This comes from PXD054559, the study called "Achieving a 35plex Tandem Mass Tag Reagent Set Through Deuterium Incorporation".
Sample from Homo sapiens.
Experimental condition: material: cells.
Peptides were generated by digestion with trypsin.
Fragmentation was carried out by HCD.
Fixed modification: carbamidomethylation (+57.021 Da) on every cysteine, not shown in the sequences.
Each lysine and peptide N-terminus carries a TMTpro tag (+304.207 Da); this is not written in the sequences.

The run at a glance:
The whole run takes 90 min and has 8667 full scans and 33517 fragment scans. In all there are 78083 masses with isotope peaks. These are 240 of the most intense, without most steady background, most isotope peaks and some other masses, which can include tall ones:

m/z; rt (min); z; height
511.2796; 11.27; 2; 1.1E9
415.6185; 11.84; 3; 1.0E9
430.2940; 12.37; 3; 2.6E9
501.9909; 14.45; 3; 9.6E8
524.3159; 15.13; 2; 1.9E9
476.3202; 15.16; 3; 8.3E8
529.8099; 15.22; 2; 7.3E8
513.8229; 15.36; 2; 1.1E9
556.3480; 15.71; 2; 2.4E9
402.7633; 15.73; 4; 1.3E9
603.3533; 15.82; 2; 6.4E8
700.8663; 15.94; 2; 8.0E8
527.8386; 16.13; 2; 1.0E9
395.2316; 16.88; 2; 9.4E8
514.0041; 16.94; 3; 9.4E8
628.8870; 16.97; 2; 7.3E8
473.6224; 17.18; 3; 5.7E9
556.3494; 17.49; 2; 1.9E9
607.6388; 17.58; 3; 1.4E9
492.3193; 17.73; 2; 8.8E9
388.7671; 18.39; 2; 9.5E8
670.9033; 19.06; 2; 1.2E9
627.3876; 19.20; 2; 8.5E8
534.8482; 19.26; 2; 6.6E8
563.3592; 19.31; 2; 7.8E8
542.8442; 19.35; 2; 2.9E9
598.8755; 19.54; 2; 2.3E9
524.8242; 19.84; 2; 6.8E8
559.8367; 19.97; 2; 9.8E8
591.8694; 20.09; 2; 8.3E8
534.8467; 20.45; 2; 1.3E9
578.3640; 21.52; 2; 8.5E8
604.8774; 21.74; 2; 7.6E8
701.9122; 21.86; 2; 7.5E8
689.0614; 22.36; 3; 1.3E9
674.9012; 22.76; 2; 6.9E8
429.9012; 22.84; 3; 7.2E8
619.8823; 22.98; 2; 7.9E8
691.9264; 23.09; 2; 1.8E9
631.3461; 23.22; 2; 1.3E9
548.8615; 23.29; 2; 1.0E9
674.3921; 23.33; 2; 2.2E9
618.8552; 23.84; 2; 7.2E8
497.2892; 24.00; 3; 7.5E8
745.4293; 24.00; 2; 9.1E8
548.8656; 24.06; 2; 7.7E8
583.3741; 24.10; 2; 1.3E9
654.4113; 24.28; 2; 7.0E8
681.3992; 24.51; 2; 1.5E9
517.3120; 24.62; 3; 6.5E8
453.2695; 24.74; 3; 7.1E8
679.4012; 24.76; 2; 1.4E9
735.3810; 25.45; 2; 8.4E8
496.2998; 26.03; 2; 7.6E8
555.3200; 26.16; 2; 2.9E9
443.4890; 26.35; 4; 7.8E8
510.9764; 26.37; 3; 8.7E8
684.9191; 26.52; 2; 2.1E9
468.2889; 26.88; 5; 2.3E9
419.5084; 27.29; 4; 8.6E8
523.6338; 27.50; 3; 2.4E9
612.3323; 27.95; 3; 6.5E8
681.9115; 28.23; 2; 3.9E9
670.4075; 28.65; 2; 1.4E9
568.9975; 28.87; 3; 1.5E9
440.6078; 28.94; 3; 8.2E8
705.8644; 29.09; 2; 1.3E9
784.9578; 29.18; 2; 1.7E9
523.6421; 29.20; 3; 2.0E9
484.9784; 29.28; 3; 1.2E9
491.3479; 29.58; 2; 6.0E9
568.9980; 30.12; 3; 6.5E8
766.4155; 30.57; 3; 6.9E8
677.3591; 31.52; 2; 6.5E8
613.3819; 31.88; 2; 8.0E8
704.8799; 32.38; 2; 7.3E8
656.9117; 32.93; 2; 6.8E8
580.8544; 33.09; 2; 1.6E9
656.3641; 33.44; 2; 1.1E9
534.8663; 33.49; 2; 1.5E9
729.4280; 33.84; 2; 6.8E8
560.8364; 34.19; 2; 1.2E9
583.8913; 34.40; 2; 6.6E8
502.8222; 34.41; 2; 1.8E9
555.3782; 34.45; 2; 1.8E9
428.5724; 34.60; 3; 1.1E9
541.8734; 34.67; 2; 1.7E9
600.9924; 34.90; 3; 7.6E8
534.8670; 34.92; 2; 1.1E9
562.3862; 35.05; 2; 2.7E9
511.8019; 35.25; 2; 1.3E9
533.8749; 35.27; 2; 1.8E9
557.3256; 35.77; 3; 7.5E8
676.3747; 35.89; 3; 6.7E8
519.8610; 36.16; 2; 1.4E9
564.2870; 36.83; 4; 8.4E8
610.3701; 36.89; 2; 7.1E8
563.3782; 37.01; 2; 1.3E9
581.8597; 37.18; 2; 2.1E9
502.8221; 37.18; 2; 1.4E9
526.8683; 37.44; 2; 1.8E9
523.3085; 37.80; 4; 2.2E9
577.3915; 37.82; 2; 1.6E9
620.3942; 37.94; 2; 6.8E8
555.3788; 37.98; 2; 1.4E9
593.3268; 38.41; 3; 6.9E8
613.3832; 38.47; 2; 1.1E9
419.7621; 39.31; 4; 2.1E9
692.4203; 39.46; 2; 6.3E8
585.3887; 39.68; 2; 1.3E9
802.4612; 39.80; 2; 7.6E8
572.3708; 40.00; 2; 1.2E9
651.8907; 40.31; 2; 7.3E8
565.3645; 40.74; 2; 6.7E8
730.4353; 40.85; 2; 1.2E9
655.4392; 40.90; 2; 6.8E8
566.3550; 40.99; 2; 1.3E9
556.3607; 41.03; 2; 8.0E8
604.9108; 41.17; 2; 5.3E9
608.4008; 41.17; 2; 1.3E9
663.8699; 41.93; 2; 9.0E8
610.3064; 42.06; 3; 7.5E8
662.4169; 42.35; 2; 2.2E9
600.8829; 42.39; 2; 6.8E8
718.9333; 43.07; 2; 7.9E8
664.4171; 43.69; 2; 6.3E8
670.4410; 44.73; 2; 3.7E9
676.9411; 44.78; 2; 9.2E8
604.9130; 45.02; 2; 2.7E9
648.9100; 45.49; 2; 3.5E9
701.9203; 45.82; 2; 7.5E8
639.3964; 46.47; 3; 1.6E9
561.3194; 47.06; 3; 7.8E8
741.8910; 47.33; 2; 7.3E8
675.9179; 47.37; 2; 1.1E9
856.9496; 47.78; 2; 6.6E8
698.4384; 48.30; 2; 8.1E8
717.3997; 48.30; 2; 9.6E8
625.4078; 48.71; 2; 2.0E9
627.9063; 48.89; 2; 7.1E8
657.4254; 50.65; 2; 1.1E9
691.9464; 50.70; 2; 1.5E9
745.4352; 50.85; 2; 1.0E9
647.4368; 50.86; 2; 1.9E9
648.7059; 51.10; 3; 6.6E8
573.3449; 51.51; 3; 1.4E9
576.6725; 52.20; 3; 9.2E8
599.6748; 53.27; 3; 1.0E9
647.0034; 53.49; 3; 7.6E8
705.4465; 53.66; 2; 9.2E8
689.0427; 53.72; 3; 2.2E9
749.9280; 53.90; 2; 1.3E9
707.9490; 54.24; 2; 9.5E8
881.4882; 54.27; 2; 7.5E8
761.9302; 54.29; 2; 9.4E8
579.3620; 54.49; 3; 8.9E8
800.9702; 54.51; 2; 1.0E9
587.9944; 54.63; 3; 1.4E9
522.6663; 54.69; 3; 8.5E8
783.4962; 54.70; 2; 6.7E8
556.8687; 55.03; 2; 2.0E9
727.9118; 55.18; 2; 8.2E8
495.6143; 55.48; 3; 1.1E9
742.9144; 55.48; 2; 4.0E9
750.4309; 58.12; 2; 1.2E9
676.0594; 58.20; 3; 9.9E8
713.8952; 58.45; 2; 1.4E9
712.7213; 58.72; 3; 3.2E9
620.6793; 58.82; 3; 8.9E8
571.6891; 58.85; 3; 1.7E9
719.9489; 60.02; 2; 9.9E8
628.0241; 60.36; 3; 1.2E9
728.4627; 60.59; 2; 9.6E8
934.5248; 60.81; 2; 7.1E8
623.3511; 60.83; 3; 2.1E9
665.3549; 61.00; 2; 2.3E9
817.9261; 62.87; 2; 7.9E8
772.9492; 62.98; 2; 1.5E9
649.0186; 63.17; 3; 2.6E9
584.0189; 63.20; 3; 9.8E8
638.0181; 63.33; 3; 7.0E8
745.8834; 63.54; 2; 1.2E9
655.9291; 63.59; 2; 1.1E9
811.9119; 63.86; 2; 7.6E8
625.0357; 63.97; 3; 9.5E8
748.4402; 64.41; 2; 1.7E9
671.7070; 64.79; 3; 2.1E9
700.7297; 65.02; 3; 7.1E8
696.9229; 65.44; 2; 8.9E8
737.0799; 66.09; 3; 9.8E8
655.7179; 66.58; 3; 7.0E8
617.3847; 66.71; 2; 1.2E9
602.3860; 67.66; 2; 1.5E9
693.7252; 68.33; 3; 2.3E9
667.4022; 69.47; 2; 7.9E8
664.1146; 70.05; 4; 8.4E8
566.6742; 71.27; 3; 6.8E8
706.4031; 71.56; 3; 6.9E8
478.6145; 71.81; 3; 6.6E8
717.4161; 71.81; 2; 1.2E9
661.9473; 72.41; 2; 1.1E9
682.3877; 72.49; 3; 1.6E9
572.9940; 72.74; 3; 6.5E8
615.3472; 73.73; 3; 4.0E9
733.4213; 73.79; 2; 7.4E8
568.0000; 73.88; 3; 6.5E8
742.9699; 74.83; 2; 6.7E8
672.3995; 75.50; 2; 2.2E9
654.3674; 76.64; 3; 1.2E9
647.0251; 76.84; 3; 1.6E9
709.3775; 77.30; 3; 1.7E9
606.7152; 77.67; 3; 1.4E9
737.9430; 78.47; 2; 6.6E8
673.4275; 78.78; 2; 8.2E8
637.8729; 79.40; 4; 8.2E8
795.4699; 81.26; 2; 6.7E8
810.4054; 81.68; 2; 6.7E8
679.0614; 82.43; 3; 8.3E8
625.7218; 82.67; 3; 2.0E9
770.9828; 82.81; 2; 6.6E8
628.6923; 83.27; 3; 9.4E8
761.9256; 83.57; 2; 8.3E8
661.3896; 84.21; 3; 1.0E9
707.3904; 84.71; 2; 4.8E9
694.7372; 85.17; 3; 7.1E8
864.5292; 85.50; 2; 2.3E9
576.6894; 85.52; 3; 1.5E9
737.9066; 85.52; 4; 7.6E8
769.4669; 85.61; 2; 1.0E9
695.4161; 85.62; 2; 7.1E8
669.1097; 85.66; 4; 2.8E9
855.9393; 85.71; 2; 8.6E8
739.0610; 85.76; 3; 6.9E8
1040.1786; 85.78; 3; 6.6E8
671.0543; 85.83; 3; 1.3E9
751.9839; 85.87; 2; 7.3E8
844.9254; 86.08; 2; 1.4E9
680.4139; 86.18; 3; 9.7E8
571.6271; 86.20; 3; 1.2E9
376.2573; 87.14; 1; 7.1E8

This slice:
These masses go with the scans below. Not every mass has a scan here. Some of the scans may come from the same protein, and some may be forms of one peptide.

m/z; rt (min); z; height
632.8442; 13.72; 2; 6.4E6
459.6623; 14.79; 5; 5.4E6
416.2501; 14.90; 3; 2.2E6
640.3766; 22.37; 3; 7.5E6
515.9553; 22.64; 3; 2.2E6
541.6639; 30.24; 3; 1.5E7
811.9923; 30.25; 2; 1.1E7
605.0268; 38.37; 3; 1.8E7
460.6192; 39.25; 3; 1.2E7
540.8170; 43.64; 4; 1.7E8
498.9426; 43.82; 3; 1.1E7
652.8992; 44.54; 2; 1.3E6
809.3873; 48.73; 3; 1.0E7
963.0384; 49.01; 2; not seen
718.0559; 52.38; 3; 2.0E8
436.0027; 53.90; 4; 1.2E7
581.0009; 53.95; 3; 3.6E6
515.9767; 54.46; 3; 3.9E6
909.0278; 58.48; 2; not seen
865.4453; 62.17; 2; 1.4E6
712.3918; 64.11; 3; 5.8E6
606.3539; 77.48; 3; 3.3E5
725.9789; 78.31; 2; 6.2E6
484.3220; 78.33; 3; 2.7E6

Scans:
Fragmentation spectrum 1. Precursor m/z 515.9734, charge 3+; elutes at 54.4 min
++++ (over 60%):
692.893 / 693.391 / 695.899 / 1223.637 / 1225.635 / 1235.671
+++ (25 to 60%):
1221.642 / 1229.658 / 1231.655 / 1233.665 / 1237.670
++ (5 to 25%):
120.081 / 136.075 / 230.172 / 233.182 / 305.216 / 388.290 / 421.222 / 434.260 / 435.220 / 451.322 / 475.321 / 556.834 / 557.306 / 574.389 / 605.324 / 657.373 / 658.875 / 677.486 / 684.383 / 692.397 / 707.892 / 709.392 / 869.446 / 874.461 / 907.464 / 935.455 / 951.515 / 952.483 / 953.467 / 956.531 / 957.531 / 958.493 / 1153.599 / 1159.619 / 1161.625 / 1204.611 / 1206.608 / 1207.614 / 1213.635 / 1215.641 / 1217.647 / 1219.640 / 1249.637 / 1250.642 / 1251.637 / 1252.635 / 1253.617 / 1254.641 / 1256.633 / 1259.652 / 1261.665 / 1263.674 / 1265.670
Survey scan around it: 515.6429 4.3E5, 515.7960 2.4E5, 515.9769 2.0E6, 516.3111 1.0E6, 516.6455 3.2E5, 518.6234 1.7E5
Labelled peaks: none made
Sequence: none found

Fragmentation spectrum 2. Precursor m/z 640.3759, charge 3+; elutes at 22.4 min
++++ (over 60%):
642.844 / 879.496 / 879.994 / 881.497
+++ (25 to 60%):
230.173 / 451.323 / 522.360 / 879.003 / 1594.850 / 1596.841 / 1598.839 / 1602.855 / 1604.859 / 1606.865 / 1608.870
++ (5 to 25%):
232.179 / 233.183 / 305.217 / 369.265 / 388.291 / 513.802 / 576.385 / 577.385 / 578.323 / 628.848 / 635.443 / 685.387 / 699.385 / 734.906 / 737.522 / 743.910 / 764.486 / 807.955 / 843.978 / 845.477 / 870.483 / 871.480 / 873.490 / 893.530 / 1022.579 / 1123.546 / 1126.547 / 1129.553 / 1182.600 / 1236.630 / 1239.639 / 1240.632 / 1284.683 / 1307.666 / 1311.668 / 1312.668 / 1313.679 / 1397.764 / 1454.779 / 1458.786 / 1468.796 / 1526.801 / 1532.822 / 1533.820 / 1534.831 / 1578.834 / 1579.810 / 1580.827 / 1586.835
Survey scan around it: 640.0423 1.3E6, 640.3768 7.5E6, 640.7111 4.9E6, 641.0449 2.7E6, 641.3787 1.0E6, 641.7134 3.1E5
Labelled peaks: 451.323 = y1, 522.360 = y2, 635.443 = y3, 764.486 = y4, 893.530 = y5, 1022.579 = y6, 1182.600 = y7, 737.522 = b1, 369.265 = b1^2+, 513.802 = b3^2+, 578.323 = b4^2+, 1284.683 = b5, 642.844 = b5^2+, 1397.764 = b6, 699.385 = b6^2+, 1468.796 = b7, 734.906 = b7^2+, 305.217 = cleaved tag
Sequence: KCEEEIAK (99%)
Source protein: Kinesin-1 heavy chain (KIF5B, P33176)

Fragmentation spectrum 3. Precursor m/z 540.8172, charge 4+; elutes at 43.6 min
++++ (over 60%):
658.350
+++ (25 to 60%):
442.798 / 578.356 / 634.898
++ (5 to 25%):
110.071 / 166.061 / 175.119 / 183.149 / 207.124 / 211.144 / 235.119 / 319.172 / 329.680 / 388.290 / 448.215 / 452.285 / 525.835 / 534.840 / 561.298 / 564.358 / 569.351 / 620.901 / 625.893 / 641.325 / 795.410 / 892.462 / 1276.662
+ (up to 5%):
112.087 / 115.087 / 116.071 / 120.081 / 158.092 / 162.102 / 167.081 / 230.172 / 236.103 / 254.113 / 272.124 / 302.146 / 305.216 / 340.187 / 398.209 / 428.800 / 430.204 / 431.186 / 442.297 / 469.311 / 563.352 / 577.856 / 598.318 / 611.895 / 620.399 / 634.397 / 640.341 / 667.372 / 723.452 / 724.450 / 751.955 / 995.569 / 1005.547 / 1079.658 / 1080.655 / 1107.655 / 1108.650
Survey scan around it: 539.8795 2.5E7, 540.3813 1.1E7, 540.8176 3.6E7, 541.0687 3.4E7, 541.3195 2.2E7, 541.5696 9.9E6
Labelled peaks: 175.119 = y1, 319.172 = y3, 448.215 = y4, 561.298 = y5, 658.350 = y6, 329.680 = y6^2+, 795.410 = y7, 398.209 = y7^2+, 892.462 = y8, 1005.547 = y9, 1276.662 = y12, 452.285 = b1, 442.798 = b2^2+, 534.840 = b4^2+, 578.356 = b5^2+, 634.898 = b6^2+, 751.955 = b8^2+, 158.092 = y1-NH3, 302.146 = y3-NH3, 430.204 = y4-H2O, 431.186 = y4-NH3, 640.341 = y6-H2O, 641.325 = y6-NH3, 525.835 = b4-H2O^2+, 569.351 = b5-H2O^2+, 625.893 = b6-H2O^2+, 183.149 = LP-CO internal, 207.124 = PH-CO internal, 211.144 = LP internal, 235.119 = PH internal, 254.113 = PSS-H2O internal, 272.124 = PSS internal, 340.187 = PLE internal, 110.071 = H immonium, 112.087 = R-NH3 immonium, 120.081 = F immonium, 305.216 = cleaved tag
Sequence: FKPSSLPHPLEGSR (99%)
Source protein: Opioid growth factor receptor (OGFR, Q9NZT2)

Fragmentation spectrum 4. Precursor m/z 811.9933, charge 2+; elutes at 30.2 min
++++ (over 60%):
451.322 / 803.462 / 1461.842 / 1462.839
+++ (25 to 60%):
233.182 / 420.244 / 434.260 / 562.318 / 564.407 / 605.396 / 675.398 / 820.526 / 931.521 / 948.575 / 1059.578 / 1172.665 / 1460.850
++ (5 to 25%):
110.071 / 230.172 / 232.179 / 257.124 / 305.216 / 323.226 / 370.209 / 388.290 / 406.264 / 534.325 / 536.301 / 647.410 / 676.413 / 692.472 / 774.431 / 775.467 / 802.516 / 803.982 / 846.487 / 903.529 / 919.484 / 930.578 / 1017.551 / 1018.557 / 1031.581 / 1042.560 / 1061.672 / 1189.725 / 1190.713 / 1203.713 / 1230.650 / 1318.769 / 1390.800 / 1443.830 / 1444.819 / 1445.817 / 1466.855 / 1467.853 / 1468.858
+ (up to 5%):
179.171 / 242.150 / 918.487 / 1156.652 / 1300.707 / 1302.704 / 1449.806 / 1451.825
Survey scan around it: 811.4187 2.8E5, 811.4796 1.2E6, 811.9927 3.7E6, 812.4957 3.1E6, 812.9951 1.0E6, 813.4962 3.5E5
Labelled peaks: 451.322 = y1, 564.407 = y2, 692.472 = y3, 820.526 = y4, 1061.672 = y6, 1189.725 = y7, 434.260 = b1, 562.318 = b2, 675.398 = b3, 803.462 = b4, 931.521 = b5, 1059.578 = b6, 1172.665 = b7, 802.516 = y4-H2O, 1042.560 = b6-NH3, 406.264 = a1, 534.325 = a2, 647.410 = a3, 775.467 = a4, 903.529 = a5, 1031.581 = a6, 242.150 = QL internal, 257.124 = QQ internal, 370.209 = QLQ internal, 305.216 = cleaved tag
Sequence: EQLQQQLK (99%)
Source protein: Pleckstrin homology-like domain family B member 2 (PHLDB2, Q86SQ0)

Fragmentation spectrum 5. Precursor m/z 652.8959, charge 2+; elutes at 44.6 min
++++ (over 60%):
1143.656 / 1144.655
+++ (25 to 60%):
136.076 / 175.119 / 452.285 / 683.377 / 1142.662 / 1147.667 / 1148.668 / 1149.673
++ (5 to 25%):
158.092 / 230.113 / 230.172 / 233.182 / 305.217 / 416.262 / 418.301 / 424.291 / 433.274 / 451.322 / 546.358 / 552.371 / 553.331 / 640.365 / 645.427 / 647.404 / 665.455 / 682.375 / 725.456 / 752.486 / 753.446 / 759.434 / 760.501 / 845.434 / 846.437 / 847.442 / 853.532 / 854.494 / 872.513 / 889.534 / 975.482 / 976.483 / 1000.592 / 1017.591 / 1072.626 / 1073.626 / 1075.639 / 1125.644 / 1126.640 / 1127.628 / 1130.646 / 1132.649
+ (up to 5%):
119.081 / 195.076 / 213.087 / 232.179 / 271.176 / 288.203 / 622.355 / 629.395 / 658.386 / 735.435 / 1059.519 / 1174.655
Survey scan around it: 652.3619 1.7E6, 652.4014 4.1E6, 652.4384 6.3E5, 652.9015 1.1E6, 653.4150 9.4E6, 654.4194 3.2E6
Labelled peaks: 175.119 = y1, 288.203 = y2, 416.262 = y3, 658.386 = y5, 759.434 = y6, 872.513 = y7, 433.274 = b1, 546.358 = b2, 647.404 = b3, 889.534 = b5, 1017.591 = b6, 158.092 = y1-NH3, 271.176 = y2-NH3, 629.395 = b3-H2O, 305.217 = cleaved tag
Sequence: QLTLEQLR (99%)
Source protein: Coiled-coil domain-containing protein 6 (CCDC6, Q16204)

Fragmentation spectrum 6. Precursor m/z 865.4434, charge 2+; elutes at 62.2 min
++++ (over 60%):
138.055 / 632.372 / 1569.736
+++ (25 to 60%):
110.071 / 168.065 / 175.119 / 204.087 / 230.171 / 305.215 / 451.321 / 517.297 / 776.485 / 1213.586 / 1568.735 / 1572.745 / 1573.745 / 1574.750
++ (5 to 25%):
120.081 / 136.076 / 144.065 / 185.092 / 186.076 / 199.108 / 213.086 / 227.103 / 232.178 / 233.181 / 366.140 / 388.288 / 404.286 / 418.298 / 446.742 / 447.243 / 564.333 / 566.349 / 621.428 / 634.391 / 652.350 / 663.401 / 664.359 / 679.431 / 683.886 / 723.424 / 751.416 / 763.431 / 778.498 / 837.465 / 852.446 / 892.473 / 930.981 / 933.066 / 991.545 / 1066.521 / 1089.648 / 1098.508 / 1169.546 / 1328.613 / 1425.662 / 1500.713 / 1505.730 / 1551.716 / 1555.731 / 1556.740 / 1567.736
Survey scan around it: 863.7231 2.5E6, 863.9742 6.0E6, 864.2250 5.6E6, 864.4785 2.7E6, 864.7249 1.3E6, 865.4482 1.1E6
Labelled peaks: 175.119 = y1, 632.372 = y6, 1066.521 = y10, 1213.586 = y11, 1328.613 = y12, 517.297 = b2, 664.359 = b3, 852.446 = b5, 1098.508 = b7, 1169.546 = b8, 120.081 = F immonium, 305.215 = cleaved tag
Sequence: PDFSTMDALTATR (99%)
Source protein: Rho GTPase-activating protein 35 (ARHGAP35, Q9NRY4)

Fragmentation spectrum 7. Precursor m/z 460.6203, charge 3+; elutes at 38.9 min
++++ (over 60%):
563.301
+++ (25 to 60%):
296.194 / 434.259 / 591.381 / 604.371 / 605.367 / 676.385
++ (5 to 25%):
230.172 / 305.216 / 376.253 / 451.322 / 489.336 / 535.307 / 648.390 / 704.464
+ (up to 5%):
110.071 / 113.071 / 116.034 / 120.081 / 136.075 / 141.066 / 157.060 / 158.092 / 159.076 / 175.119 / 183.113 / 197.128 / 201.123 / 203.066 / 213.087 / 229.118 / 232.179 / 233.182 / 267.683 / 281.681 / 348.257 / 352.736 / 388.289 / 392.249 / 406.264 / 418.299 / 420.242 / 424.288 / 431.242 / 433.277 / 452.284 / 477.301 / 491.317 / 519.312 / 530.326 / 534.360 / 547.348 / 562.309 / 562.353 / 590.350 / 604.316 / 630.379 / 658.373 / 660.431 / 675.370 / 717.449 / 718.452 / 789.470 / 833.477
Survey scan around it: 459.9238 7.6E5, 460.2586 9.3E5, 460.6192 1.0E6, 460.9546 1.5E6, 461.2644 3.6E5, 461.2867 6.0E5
Labelled peaks: 451.322 = y1, 534.360 = y2, 267.683 = y2^2+, 591.381 = y3, 296.194 = y3^2+, 704.464 = y4, 352.736 = y4^2+, 434.259 = b1, 563.301 = b2, 676.385 = b3, 789.470 = b4, 658.373 = b3-H2O, 406.264 = a1, 535.307 = a2, 648.390 = a3, 113.071 = GT[Dehydrated]-CO internal, 141.066 = GT[Dehydrated] internal, 305.216 = cleaved tag
Sequence: EELLGT[Dehydrated]K (90%)
Source protein: Small ribosomal subunit protein mS35 (MRPS35, P82673)

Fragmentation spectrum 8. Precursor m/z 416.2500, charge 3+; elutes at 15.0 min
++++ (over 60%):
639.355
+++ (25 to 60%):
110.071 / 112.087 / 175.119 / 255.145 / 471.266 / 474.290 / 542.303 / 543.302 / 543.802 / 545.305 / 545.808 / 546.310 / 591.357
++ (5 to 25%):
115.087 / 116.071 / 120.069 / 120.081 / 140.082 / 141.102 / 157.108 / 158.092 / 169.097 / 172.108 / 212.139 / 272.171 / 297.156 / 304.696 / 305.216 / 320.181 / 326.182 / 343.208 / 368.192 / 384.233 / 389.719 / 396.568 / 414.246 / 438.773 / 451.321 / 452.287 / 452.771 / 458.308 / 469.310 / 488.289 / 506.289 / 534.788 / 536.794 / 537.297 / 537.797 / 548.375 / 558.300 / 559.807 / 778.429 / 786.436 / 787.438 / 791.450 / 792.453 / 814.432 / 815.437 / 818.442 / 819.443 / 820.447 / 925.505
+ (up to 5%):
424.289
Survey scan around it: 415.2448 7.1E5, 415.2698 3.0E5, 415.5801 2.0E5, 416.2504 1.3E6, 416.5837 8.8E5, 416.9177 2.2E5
Labelled peaks: 175.119 = y1, 272.171 = y2, 343.208 = y3, 172.108 = y3^2+, 414.246 = y4, 471.266 = y5, 542.303 = y6, 639.355 = y7, 320.181 = y7^2+, 452.287 = b1, 304.696 = b2^2+, 452.771 = b6^2+, 488.289 = b7^2+, 157.108 = y1-H2O, 158.092 = y1-NH3, 255.145 = y2-NH3, 326.182 = y3-NH3, 778.429 = y8-NH3, 389.719 = y8-NH3^2+, 591.357 = b2-NH3, 424.289 = a1, 141.102 = PA-CO internal, 169.097 = PA internal, 297.156 = PAGA internal, 368.192 = PAGAA internal, 112.087 = R-NH3 immonium, 120.081 = F immonium, 305.216 = cleaved tag
Sequence: FRPAGAAPR (99%)
Source protein: Small ribosomal subunit protein eS26 (RPS26, P62854) (or a close relative)

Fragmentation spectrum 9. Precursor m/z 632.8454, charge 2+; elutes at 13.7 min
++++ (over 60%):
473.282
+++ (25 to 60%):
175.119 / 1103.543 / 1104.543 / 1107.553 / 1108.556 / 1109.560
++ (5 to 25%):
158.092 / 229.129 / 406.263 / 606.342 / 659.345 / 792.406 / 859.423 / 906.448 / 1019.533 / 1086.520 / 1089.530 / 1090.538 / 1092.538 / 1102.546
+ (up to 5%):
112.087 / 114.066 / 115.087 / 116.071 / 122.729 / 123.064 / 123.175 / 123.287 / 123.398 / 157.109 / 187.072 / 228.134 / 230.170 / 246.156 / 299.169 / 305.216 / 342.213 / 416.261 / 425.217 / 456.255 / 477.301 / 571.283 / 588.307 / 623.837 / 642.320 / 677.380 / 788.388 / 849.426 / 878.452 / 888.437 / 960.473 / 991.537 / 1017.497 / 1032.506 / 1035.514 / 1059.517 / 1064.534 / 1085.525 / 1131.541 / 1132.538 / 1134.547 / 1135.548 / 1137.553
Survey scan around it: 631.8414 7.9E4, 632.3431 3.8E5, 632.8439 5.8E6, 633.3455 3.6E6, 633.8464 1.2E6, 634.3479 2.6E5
Labelled peaks: 175.119 = y1, 246.156 = y2, 416.261 = y4, 473.282 = y5, 588.307 = y6, 659.345 = y7, 788.388 = y8, 859.423 = y9, 406.263 = b1, 477.301 = b2, 606.342 = b3, 677.380 = b4, 792.406 = b5, 849.426 = b6, 906.448 = b7, 1019.533 = b8, 157.109 = y1-H2O, 158.092 = y1-NH3, 229.129 = y2-NH3, 342.213 = y3-NH3, 456.255 = y5-NH3, 571.283 = y6-NH3, 642.320 = y7-NH3, 888.437 = b7-H2O, 878.452 = a7, 991.537 = a8, 623.837 = precursor-H2O^2+, 187.072 = AD internal, 228.134 = GGL internal, 299.169 = GGLA internal, 112.087 = R-NH3 immonium, 305.216 = cleaved tag
Sequence: TAEADGGLAR (99%)
Source protein: Nitric oxide-associated protein 1 (NOA1, Q8NC60)

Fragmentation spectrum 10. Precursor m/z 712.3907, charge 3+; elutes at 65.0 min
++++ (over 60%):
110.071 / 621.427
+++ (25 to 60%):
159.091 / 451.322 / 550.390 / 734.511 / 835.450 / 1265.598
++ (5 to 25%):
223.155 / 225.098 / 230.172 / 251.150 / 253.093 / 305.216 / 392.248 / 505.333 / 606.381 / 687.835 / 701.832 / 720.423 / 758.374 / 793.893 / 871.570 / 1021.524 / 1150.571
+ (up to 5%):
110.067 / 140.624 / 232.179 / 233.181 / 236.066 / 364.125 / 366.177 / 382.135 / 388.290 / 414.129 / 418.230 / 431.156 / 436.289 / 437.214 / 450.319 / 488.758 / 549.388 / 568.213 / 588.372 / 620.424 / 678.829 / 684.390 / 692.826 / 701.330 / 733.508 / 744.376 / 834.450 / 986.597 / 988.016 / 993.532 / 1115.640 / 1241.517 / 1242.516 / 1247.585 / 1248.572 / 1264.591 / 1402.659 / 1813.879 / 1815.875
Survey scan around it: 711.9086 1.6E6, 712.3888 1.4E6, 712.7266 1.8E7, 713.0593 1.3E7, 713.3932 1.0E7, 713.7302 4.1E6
Labelled peaks: 451.322 = y1, 550.390 = y2, 621.427 = y3, 734.511 = y4, 871.570 = y5, 436.289 = y5^2+, 986.597 = y6, 1115.640 = y7, 392.248 = b1, 505.333 = b2, 606.381 = b3, 720.423 = b4, 588.372 = b3-H2O, 1247.585 = b8-NH3, 692.826 = b9-NH3^2+, 223.155 = HL-CO internal, 225.098 = DH-CO internal, 251.150 = HL internal, 253.093 = DH internal, 364.125 = EDH-H2O internal, 366.177 = DHL internal, 382.135 = EDH internal, 431.156 = WED internal, 437.214 = DHLA internal, 568.213 = WEDH internal, 110.071 = H immonium, 159.091 = W immonium, 305.216 = cleaved tag
Sequence: SLTNNWEDHLAVK (90%)
Source protein: Putative heat shock protein HSP 90-alpha A5 (HSP90AA5P, Q58FG0)

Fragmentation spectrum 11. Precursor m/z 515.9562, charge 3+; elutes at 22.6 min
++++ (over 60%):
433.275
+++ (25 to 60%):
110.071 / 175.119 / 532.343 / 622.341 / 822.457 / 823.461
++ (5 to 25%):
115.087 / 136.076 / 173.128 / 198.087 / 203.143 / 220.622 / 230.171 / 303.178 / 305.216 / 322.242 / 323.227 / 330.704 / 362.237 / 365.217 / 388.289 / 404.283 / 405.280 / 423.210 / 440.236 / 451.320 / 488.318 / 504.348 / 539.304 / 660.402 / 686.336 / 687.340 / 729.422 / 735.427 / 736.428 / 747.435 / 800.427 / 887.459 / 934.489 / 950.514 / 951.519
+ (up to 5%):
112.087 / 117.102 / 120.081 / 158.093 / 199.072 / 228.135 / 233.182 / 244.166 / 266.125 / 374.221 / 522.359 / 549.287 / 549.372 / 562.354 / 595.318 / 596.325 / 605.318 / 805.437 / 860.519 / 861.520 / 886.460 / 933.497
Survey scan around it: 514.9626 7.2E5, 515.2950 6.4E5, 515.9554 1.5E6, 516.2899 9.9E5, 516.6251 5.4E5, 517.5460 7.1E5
Labelled peaks: 175.119 = y1, 303.178 = y2, 440.236 = y3, 220.622 = y3^2+, 539.304 = y4, 686.336 = y5, 886.460 = y7, 433.275 = b1, 532.343 = b2, 660.402 = b3, 747.435 = b4, 860.519 = b5, 622.341 = b8^2+, 158.093 = y1-NH3, 423.210 = y3-NH3, 735.427 = y6-CH4SO, 822.457 = y7-CH4SO, 950.514 = y8-CH4SO, 729.422 = b4-H2O, 405.280 = a1, 504.348 = a2, 228.135 = VQ internal, 266.125 = HQ internal, 110.071 = H immonium, 112.087 = R-NH3 immonium, 305.216 = cleaved tag
Sequence: QVQSLM[Oxidation]VHQR (99%)
Source protein: SWI/SNF-related matrix-associated actin-dependent regulator of chromatin subfamily E member 1 (SMARCE1, Q969G3)

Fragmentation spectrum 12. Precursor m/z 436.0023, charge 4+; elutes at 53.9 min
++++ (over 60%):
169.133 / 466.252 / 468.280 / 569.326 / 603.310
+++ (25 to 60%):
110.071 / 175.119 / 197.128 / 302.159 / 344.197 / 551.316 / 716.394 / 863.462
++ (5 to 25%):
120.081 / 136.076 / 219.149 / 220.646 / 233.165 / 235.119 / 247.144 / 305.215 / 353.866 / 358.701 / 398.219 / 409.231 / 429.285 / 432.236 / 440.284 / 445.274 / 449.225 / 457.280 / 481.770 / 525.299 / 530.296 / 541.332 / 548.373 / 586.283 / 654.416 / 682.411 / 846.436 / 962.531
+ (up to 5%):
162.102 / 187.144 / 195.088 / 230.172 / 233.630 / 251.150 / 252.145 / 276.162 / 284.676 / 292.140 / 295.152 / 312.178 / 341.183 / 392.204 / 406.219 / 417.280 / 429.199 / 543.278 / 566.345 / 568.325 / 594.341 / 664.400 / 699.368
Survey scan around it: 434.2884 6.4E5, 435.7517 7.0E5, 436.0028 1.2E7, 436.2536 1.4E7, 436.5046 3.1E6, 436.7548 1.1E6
Labelled peaks: 175.119 = y1, 312.178 = y2, 409.231 = y3, 466.252 = y4, 233.630 = y4^2+, 603.310 = y5, 302.159 = y5^2+, 716.394 = y6, 358.701 = y6^2+, 863.462 = y7, 432.236 = y7^2+, 962.531 = y8, 481.770 = y8^2+, 530.296 = y9^2+, 353.866 = y9^3+, 468.280 = b1, 569.326 = b2, 682.411 = b3, 295.152 = y2-NH3, 392.204 = y3-NH3, 449.225 = y4-NH3, 586.283 = y5-NH3, 699.368 = y6-NH3, 846.436 = y7-NH3, 551.316 = b2-H2O, 664.400 = b3-H2O, 440.284 = a1, 541.332 = a2, 654.416 = a3, 169.133 = PV-CO internal, 195.088 = HG internal, 197.128 = PV internal, 219.149 = VF-CO internal, 235.119 = PH internal, 247.144 = VF internal, 251.150 = LH internal, 292.140 = HGP internal, 344.197 = PVF internal, 398.219 = FLH internal, 429.199 = HGPH internal, 457.280 = LPVF internal, 594.341 = PVFLH internal, 110.071 = H immonium, 120.081 = F immonium, 136.076 = Y immonium, 305.215 = cleaved tag
Sequence: YTLPVFLHGPHR (99%)
Source protein: Mitochondrial coenzyme A diphosphatase NUDT8 (NUDT8, Q8WV74)

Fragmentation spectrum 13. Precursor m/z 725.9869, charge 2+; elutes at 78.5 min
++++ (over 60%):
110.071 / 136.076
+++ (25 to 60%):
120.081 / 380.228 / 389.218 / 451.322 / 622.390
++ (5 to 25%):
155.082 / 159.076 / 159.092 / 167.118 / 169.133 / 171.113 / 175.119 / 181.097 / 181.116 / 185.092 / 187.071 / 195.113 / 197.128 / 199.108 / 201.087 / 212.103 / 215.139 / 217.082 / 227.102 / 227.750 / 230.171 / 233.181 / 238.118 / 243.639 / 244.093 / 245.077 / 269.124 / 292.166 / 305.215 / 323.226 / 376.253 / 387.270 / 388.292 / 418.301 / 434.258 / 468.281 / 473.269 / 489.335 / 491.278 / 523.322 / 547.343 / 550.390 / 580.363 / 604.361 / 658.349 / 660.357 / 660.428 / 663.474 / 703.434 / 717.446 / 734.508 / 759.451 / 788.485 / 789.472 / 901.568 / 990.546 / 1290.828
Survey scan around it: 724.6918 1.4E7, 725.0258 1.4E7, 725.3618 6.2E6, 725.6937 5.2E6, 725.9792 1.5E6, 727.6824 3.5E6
Labelled peaks: 451.322 = y1, 550.390 = y2, 663.474 = y3, 734.508 = y4, 491.278 = b2, 604.361 = b3, 717.446 = b4, 788.485 = b5, 901.568 = b6, 473.269 = b2-H2O, 305.215 = cleaved tag
Sequence: GELLALVK (90%)
Source protein: CDK5 regulatory subunit-associated protein 3 (CDK5RAP3, Q96JB5)

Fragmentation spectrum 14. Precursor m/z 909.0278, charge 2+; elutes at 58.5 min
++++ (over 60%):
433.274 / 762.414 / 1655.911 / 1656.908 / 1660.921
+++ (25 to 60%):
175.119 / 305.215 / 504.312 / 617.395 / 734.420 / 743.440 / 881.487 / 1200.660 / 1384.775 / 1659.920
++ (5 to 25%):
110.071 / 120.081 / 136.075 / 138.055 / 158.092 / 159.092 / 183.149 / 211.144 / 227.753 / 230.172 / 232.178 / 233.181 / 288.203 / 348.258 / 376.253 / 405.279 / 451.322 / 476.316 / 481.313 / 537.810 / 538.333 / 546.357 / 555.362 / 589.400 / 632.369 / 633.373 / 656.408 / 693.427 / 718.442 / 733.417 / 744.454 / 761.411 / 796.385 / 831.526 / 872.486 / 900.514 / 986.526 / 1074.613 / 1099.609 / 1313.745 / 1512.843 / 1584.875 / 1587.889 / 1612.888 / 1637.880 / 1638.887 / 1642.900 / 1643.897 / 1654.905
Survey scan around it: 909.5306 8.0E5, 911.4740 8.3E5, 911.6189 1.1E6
Labelled peaks: 175.119 = y1, 288.203 = y2, 555.362 = y5, 656.408 = y6, 743.440 = y7, 872.486 = y8, 986.526 = y9, 1099.609 = y10, 1200.660 = y11, 1313.745 = y12, 1384.775 = y13, 433.274 = b1, 504.312 = b2, 617.395 = b3, 718.442 = b4, 831.526 = b5, 1074.613 = b7, 158.092 = y1-NH3, 481.313 = y4-NH3, 538.333 = y5-NH3, 405.279 = a1, 476.316 = a2, 589.400 = a3, 900.514 = precursor-NH3^2+, 305.215 = cleaved tag
Sequence: QAITLNESTGPLLR (99%)
Source protein: Sentrin-specific protease 6 (SENP6, Q9GZR1)

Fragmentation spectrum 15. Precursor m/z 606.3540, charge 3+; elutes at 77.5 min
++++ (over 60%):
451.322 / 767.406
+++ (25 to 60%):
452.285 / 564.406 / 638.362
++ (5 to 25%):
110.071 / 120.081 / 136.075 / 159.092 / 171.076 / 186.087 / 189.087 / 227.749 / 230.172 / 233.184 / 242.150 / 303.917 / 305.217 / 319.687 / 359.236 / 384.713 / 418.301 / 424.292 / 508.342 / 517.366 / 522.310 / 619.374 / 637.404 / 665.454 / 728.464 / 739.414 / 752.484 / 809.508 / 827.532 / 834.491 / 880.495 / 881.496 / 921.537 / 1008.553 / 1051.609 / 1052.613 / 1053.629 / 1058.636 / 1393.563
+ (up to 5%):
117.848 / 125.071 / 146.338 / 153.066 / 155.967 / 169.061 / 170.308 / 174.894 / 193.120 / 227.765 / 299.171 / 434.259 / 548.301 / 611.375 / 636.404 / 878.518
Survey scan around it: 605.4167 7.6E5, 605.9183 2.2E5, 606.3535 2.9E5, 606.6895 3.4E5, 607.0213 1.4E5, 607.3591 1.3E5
Labelled peaks: 451.322 = y1, 564.406 = y2, 665.454 = y3, 752.484 = y4, 809.508 = y5, 452.285 = b1, 638.362 = b2, 767.406 = b3, 880.495 = b4, 1008.553 = b5, 424.292 = a1, 739.414 = a3, 171.076 = ST-H2O internal, 186.087 = QG internal, 189.087 = ST internal, 242.150 = LQ internal, 299.171 = LQG internal, 120.081 = F immonium, 159.092 = W immonium, 305.217 = cleaved tag
Sequence: FWELQGSTLK (99%)
Source protein: Lysine-specific demethylase 5A (KDM5A, P29375)

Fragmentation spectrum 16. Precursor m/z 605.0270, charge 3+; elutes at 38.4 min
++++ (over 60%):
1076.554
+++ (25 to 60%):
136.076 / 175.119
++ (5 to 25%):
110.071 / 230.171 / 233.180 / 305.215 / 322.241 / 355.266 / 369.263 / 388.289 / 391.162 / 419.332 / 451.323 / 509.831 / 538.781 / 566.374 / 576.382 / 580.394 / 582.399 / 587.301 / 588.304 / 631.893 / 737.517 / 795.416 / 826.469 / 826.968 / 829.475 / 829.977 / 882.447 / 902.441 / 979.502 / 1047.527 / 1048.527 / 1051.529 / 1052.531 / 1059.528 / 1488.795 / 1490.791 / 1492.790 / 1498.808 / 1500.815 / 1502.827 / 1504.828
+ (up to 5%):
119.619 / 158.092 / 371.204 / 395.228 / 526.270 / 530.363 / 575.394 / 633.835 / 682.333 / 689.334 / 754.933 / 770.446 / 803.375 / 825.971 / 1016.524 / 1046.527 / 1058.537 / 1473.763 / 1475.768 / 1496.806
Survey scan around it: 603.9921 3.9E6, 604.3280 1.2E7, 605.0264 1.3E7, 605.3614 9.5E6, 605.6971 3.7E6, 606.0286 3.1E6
Labelled peaks: 175.119 = y1, 682.333 = y5, 795.416 = y6, 882.447 = y7, 979.502 = y8, 1076.554 = y9, 538.781 = y9^2+, 737.517 = b1, 369.263 = b1^2+, 509.831 = b4^2+, 566.374 = b5^2+, 631.893 = b6^2+, 770.446 = b8^2+, 158.092 = y1-NH3, 371.204 = y3-NH3, 1058.537 = y9-H2O, 1059.528 = y9-NH3, 395.228 = PPSL internal, 526.270 = PPSLM internal, 689.334 = PPSLMY internal, 136.076 = Y immonium, 305.215 = cleaved tag
Sequence: KPPSLMYNVR (99%)
Source protein: Nitric oxide-associated protein 1 (NOA1, Q8NC60)

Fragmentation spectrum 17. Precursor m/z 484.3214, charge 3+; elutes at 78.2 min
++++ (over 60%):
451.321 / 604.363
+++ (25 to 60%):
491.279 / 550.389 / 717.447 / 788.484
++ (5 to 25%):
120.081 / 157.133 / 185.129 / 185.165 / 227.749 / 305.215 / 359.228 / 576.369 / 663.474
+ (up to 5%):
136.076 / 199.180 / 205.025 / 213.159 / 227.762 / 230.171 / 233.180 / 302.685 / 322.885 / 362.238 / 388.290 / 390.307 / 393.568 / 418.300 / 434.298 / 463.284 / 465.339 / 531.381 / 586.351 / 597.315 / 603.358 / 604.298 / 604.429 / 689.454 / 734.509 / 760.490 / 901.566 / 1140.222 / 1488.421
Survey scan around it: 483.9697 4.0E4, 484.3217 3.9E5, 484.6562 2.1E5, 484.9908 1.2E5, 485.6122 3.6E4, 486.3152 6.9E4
Same neutral mass as scan 13, at another charge and at about the same time. The peaks in common include scan 13's b3, b4, b5, b6, y1, y2, y3 and y4.
Labelled peaks: 451.321 = y1, 550.389 = y2, 663.474 = y3, 734.509 = y4, 362.238 = b1, 491.279 = b2, 604.363 = b3, 717.447 = b4, 788.484 = b5, 901.566 = b6, 434.298 = y1-NH3, 586.351 = b3-H2O, 463.284 = a2, 576.369 = a3, 689.454 = a4, 760.490 = a5, 157.133 = LA-CO internal, 185.129 = LA internal, 185.165 = LV-CO internal, 213.159 = LV internal, 305.215 = cleaved tag
Sequence: GELLALVK (99%)
Source protein: CDK5 regulatory subunit-associated protein 3 (CDK5RAP3, Q96JB5)

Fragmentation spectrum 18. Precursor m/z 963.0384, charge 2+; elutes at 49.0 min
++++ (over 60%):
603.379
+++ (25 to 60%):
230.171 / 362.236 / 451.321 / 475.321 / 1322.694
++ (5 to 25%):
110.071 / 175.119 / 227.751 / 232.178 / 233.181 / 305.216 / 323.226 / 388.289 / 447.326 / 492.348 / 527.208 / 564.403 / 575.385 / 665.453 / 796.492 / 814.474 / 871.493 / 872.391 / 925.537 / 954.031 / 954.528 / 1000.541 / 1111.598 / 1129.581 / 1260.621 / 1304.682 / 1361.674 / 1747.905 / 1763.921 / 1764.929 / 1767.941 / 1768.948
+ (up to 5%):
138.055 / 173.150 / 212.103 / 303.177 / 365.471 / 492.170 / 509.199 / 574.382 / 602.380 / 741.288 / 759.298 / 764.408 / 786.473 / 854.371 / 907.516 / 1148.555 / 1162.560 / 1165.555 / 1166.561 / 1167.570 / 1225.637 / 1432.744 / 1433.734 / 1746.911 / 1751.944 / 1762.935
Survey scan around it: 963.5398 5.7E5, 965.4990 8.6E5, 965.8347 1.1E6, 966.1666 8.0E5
Labelled peaks: none made
Sequence: no peptide assigned

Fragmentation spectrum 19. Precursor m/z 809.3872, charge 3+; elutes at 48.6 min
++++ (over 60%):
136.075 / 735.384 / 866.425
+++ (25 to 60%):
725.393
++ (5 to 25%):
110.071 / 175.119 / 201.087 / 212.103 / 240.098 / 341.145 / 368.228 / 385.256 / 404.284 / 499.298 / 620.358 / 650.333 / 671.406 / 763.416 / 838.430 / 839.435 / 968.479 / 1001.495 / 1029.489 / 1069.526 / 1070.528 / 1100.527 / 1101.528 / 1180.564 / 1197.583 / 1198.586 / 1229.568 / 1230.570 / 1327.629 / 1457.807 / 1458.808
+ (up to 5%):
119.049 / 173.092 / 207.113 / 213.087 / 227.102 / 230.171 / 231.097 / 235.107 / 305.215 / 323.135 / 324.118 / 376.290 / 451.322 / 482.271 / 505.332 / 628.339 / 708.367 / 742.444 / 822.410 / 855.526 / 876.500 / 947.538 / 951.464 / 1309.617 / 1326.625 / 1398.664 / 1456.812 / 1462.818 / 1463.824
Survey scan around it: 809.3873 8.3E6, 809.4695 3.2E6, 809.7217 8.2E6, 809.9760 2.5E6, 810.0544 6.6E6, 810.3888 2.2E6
Labelled peaks: 175.119 = y1, 385.256 = y3, 499.298 = y4, 628.339 = y5, 725.393 = y6, 839.435 = y7, 968.479 = y8, 1069.526 = y9, 1197.583 = y10, 1326.625 = y11, 404.284 = b1, 505.332 = b2, 620.358 = b3, 735.384 = b4, 866.425 = b5, 1029.489 = b6, 1100.527 = b7, 1229.568 = b8, 368.228 = y3-NH3, 482.271 = y4-NH3, 708.367 = y6-NH3, 822.410 = y7-NH3, 1180.564 = y10-NH3, 376.290 = a1, 838.430 = a5, 1001.495 = a6, 173.092 = AE-CO internal, 201.087 = AE internal, 207.113 = YA-CO internal, 212.103 = NP internal, 213.087 = TE-H2O internal, 227.102 = PE internal, 231.097 = TE internal, 235.107 = YA internal, 323.135 = ENP-H2O internal, 341.145 = ENP internal, 136.075 = Y immonium, 305.215 = cleaved tag, 1070.528 = y9 iso1, 1101.528 = b7 iso1, 1198.586 = y10 iso1, 1230.570 = b8 iso1, 1327.629 = y11 iso1
Sequence: VTDDMYAEQTENPENPLR (99%)
Source protein: Transcriptional regulator QRICH1 (QRICH1, Q2TAL8)

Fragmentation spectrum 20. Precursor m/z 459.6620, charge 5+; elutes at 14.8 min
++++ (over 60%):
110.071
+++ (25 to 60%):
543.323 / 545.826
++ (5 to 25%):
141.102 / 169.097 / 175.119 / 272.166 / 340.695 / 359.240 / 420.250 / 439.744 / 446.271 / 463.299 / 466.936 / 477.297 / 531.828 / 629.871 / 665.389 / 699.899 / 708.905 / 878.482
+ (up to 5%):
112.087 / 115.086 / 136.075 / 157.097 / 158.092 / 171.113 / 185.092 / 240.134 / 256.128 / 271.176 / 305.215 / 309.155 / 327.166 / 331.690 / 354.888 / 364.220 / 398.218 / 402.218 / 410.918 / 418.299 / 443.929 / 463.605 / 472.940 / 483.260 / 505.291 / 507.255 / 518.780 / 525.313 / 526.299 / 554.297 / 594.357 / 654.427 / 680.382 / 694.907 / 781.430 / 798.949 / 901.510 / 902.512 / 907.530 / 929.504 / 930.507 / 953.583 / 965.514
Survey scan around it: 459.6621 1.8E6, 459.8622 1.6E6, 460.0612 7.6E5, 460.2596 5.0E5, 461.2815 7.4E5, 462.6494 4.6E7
Labelled peaks: 175.119 = y1, 359.240 = y3, 446.271 = y4, 543.323 = y5, 272.166 = y5^2+, 680.382 = y6, 340.695 = y6^2+, 781.430 = y7, 878.482 = y8, 439.744 = y8^2+, 965.514 = y9, 483.260 = y9^2+, 518.780 = y10^2+, 554.297 = y11^2+, 402.218 = y12^3+, 953.583 = b6, 477.297 = b6^2+, 545.826 = b7^2+, 364.220 = b7^3+, 594.357 = b8^2+, 629.871 = b9^2+, 420.250 = b9^3+, 665.389 = b10^2+, 443.929 = b10^3+, 708.905 = b11^2+, 472.940 = b11^3+, 505.291 = b12^3+, 158.092 = y1-NH3, 271.176 = y2-NH3, 525.313 = y5-H2O, 526.299 = y5-NH3, 331.690 = y6-H2O^2+, 654.427 = b3-NH3, 699.899 = b11-H2O^2+, 798.949 = b13-H2O^2+, 141.102 = PA-CO internal, 157.097 = SP-CO internal, 169.097 = PA internal, 185.092 = SP internal, 240.134 = PAA internal, 256.128 = ASP internal, 327.166 = PAAS internal, 110.071 = H immonium, 112.087 = R-NH3 immonium, 305.215 = cleaved tag
Sequence: PIRPGQHPAASPTHPSAIR (99%)
Source protein: Kinesin-1 heavy chain (KIF5B, P33176)

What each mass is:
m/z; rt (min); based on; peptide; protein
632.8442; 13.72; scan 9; TAEADGGLAR; NOA1
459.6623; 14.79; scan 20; PIRPGQHPAASPTHPSAIR; KIF5B
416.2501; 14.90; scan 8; FRPAGAAPR; RPS26 (or a close relative)
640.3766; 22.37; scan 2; KCEEEIAK; KIF5B
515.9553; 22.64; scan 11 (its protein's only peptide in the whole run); QVQSLM[Oxidation]VHQR; SMARCE1 (rests on one peptide)
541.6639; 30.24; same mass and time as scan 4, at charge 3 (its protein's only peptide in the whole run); EQLQQQLK; PHLDB2 (rests on one peptide)
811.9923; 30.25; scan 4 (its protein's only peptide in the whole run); EQLQQQLK; PHLDB2 (rests on one peptide)
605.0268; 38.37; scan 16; KPPSLMYNVR; NOA1
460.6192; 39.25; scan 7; EELLGT[Dehydrated]K; MRPS35
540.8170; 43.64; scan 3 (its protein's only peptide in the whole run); FKPSSLPHPLEGSR; OGFR (rests on one peptide)
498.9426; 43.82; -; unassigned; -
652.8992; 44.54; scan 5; QLTLEQLR; CCDC6
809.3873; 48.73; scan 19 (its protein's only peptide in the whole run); VTDDMYAEQTENPENPLR; QRICH1 (rests on one peptide)
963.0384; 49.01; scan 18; unassigned; -
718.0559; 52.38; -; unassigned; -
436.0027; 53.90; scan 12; YTLPVFLHGPHR; NUDT8
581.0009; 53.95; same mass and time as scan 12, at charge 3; YTLPVFLHGPHR; NUDT8
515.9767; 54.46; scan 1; unassigned; -
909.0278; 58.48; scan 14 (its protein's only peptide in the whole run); QAITLNESTGPLLR; SENP6 (rests on one peptide)
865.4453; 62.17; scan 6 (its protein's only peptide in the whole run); PDFSTMDALTATR; ARHGAP35 (rests on one peptide)
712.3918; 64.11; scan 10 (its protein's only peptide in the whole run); SLTNNWEDHLAVK; HSP90AA5P (rests on one peptide)
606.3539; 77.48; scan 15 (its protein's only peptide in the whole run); FWELQGSTLK; KDM5A (rests on one peptide)
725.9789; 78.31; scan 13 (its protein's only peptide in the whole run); GELLALVK; CDK5RAP3 (rests on one peptide)
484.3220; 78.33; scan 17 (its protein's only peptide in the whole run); GELLALVK; CDK5RAP3 (rests on one peptide)

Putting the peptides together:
- Scans 2 and 20: 2 peptides of Kinesin-1 heavy chain (KIF5B, P33176). These scans cover residues 420-427 and 923-941 of its 963 residues.
- Scans 9 and 16: 2 peptides of Nitric oxide-associated protein 1 (NOA1, Q8NC60). These scans cover residues 167-176 and 681-690 of its 698 residues.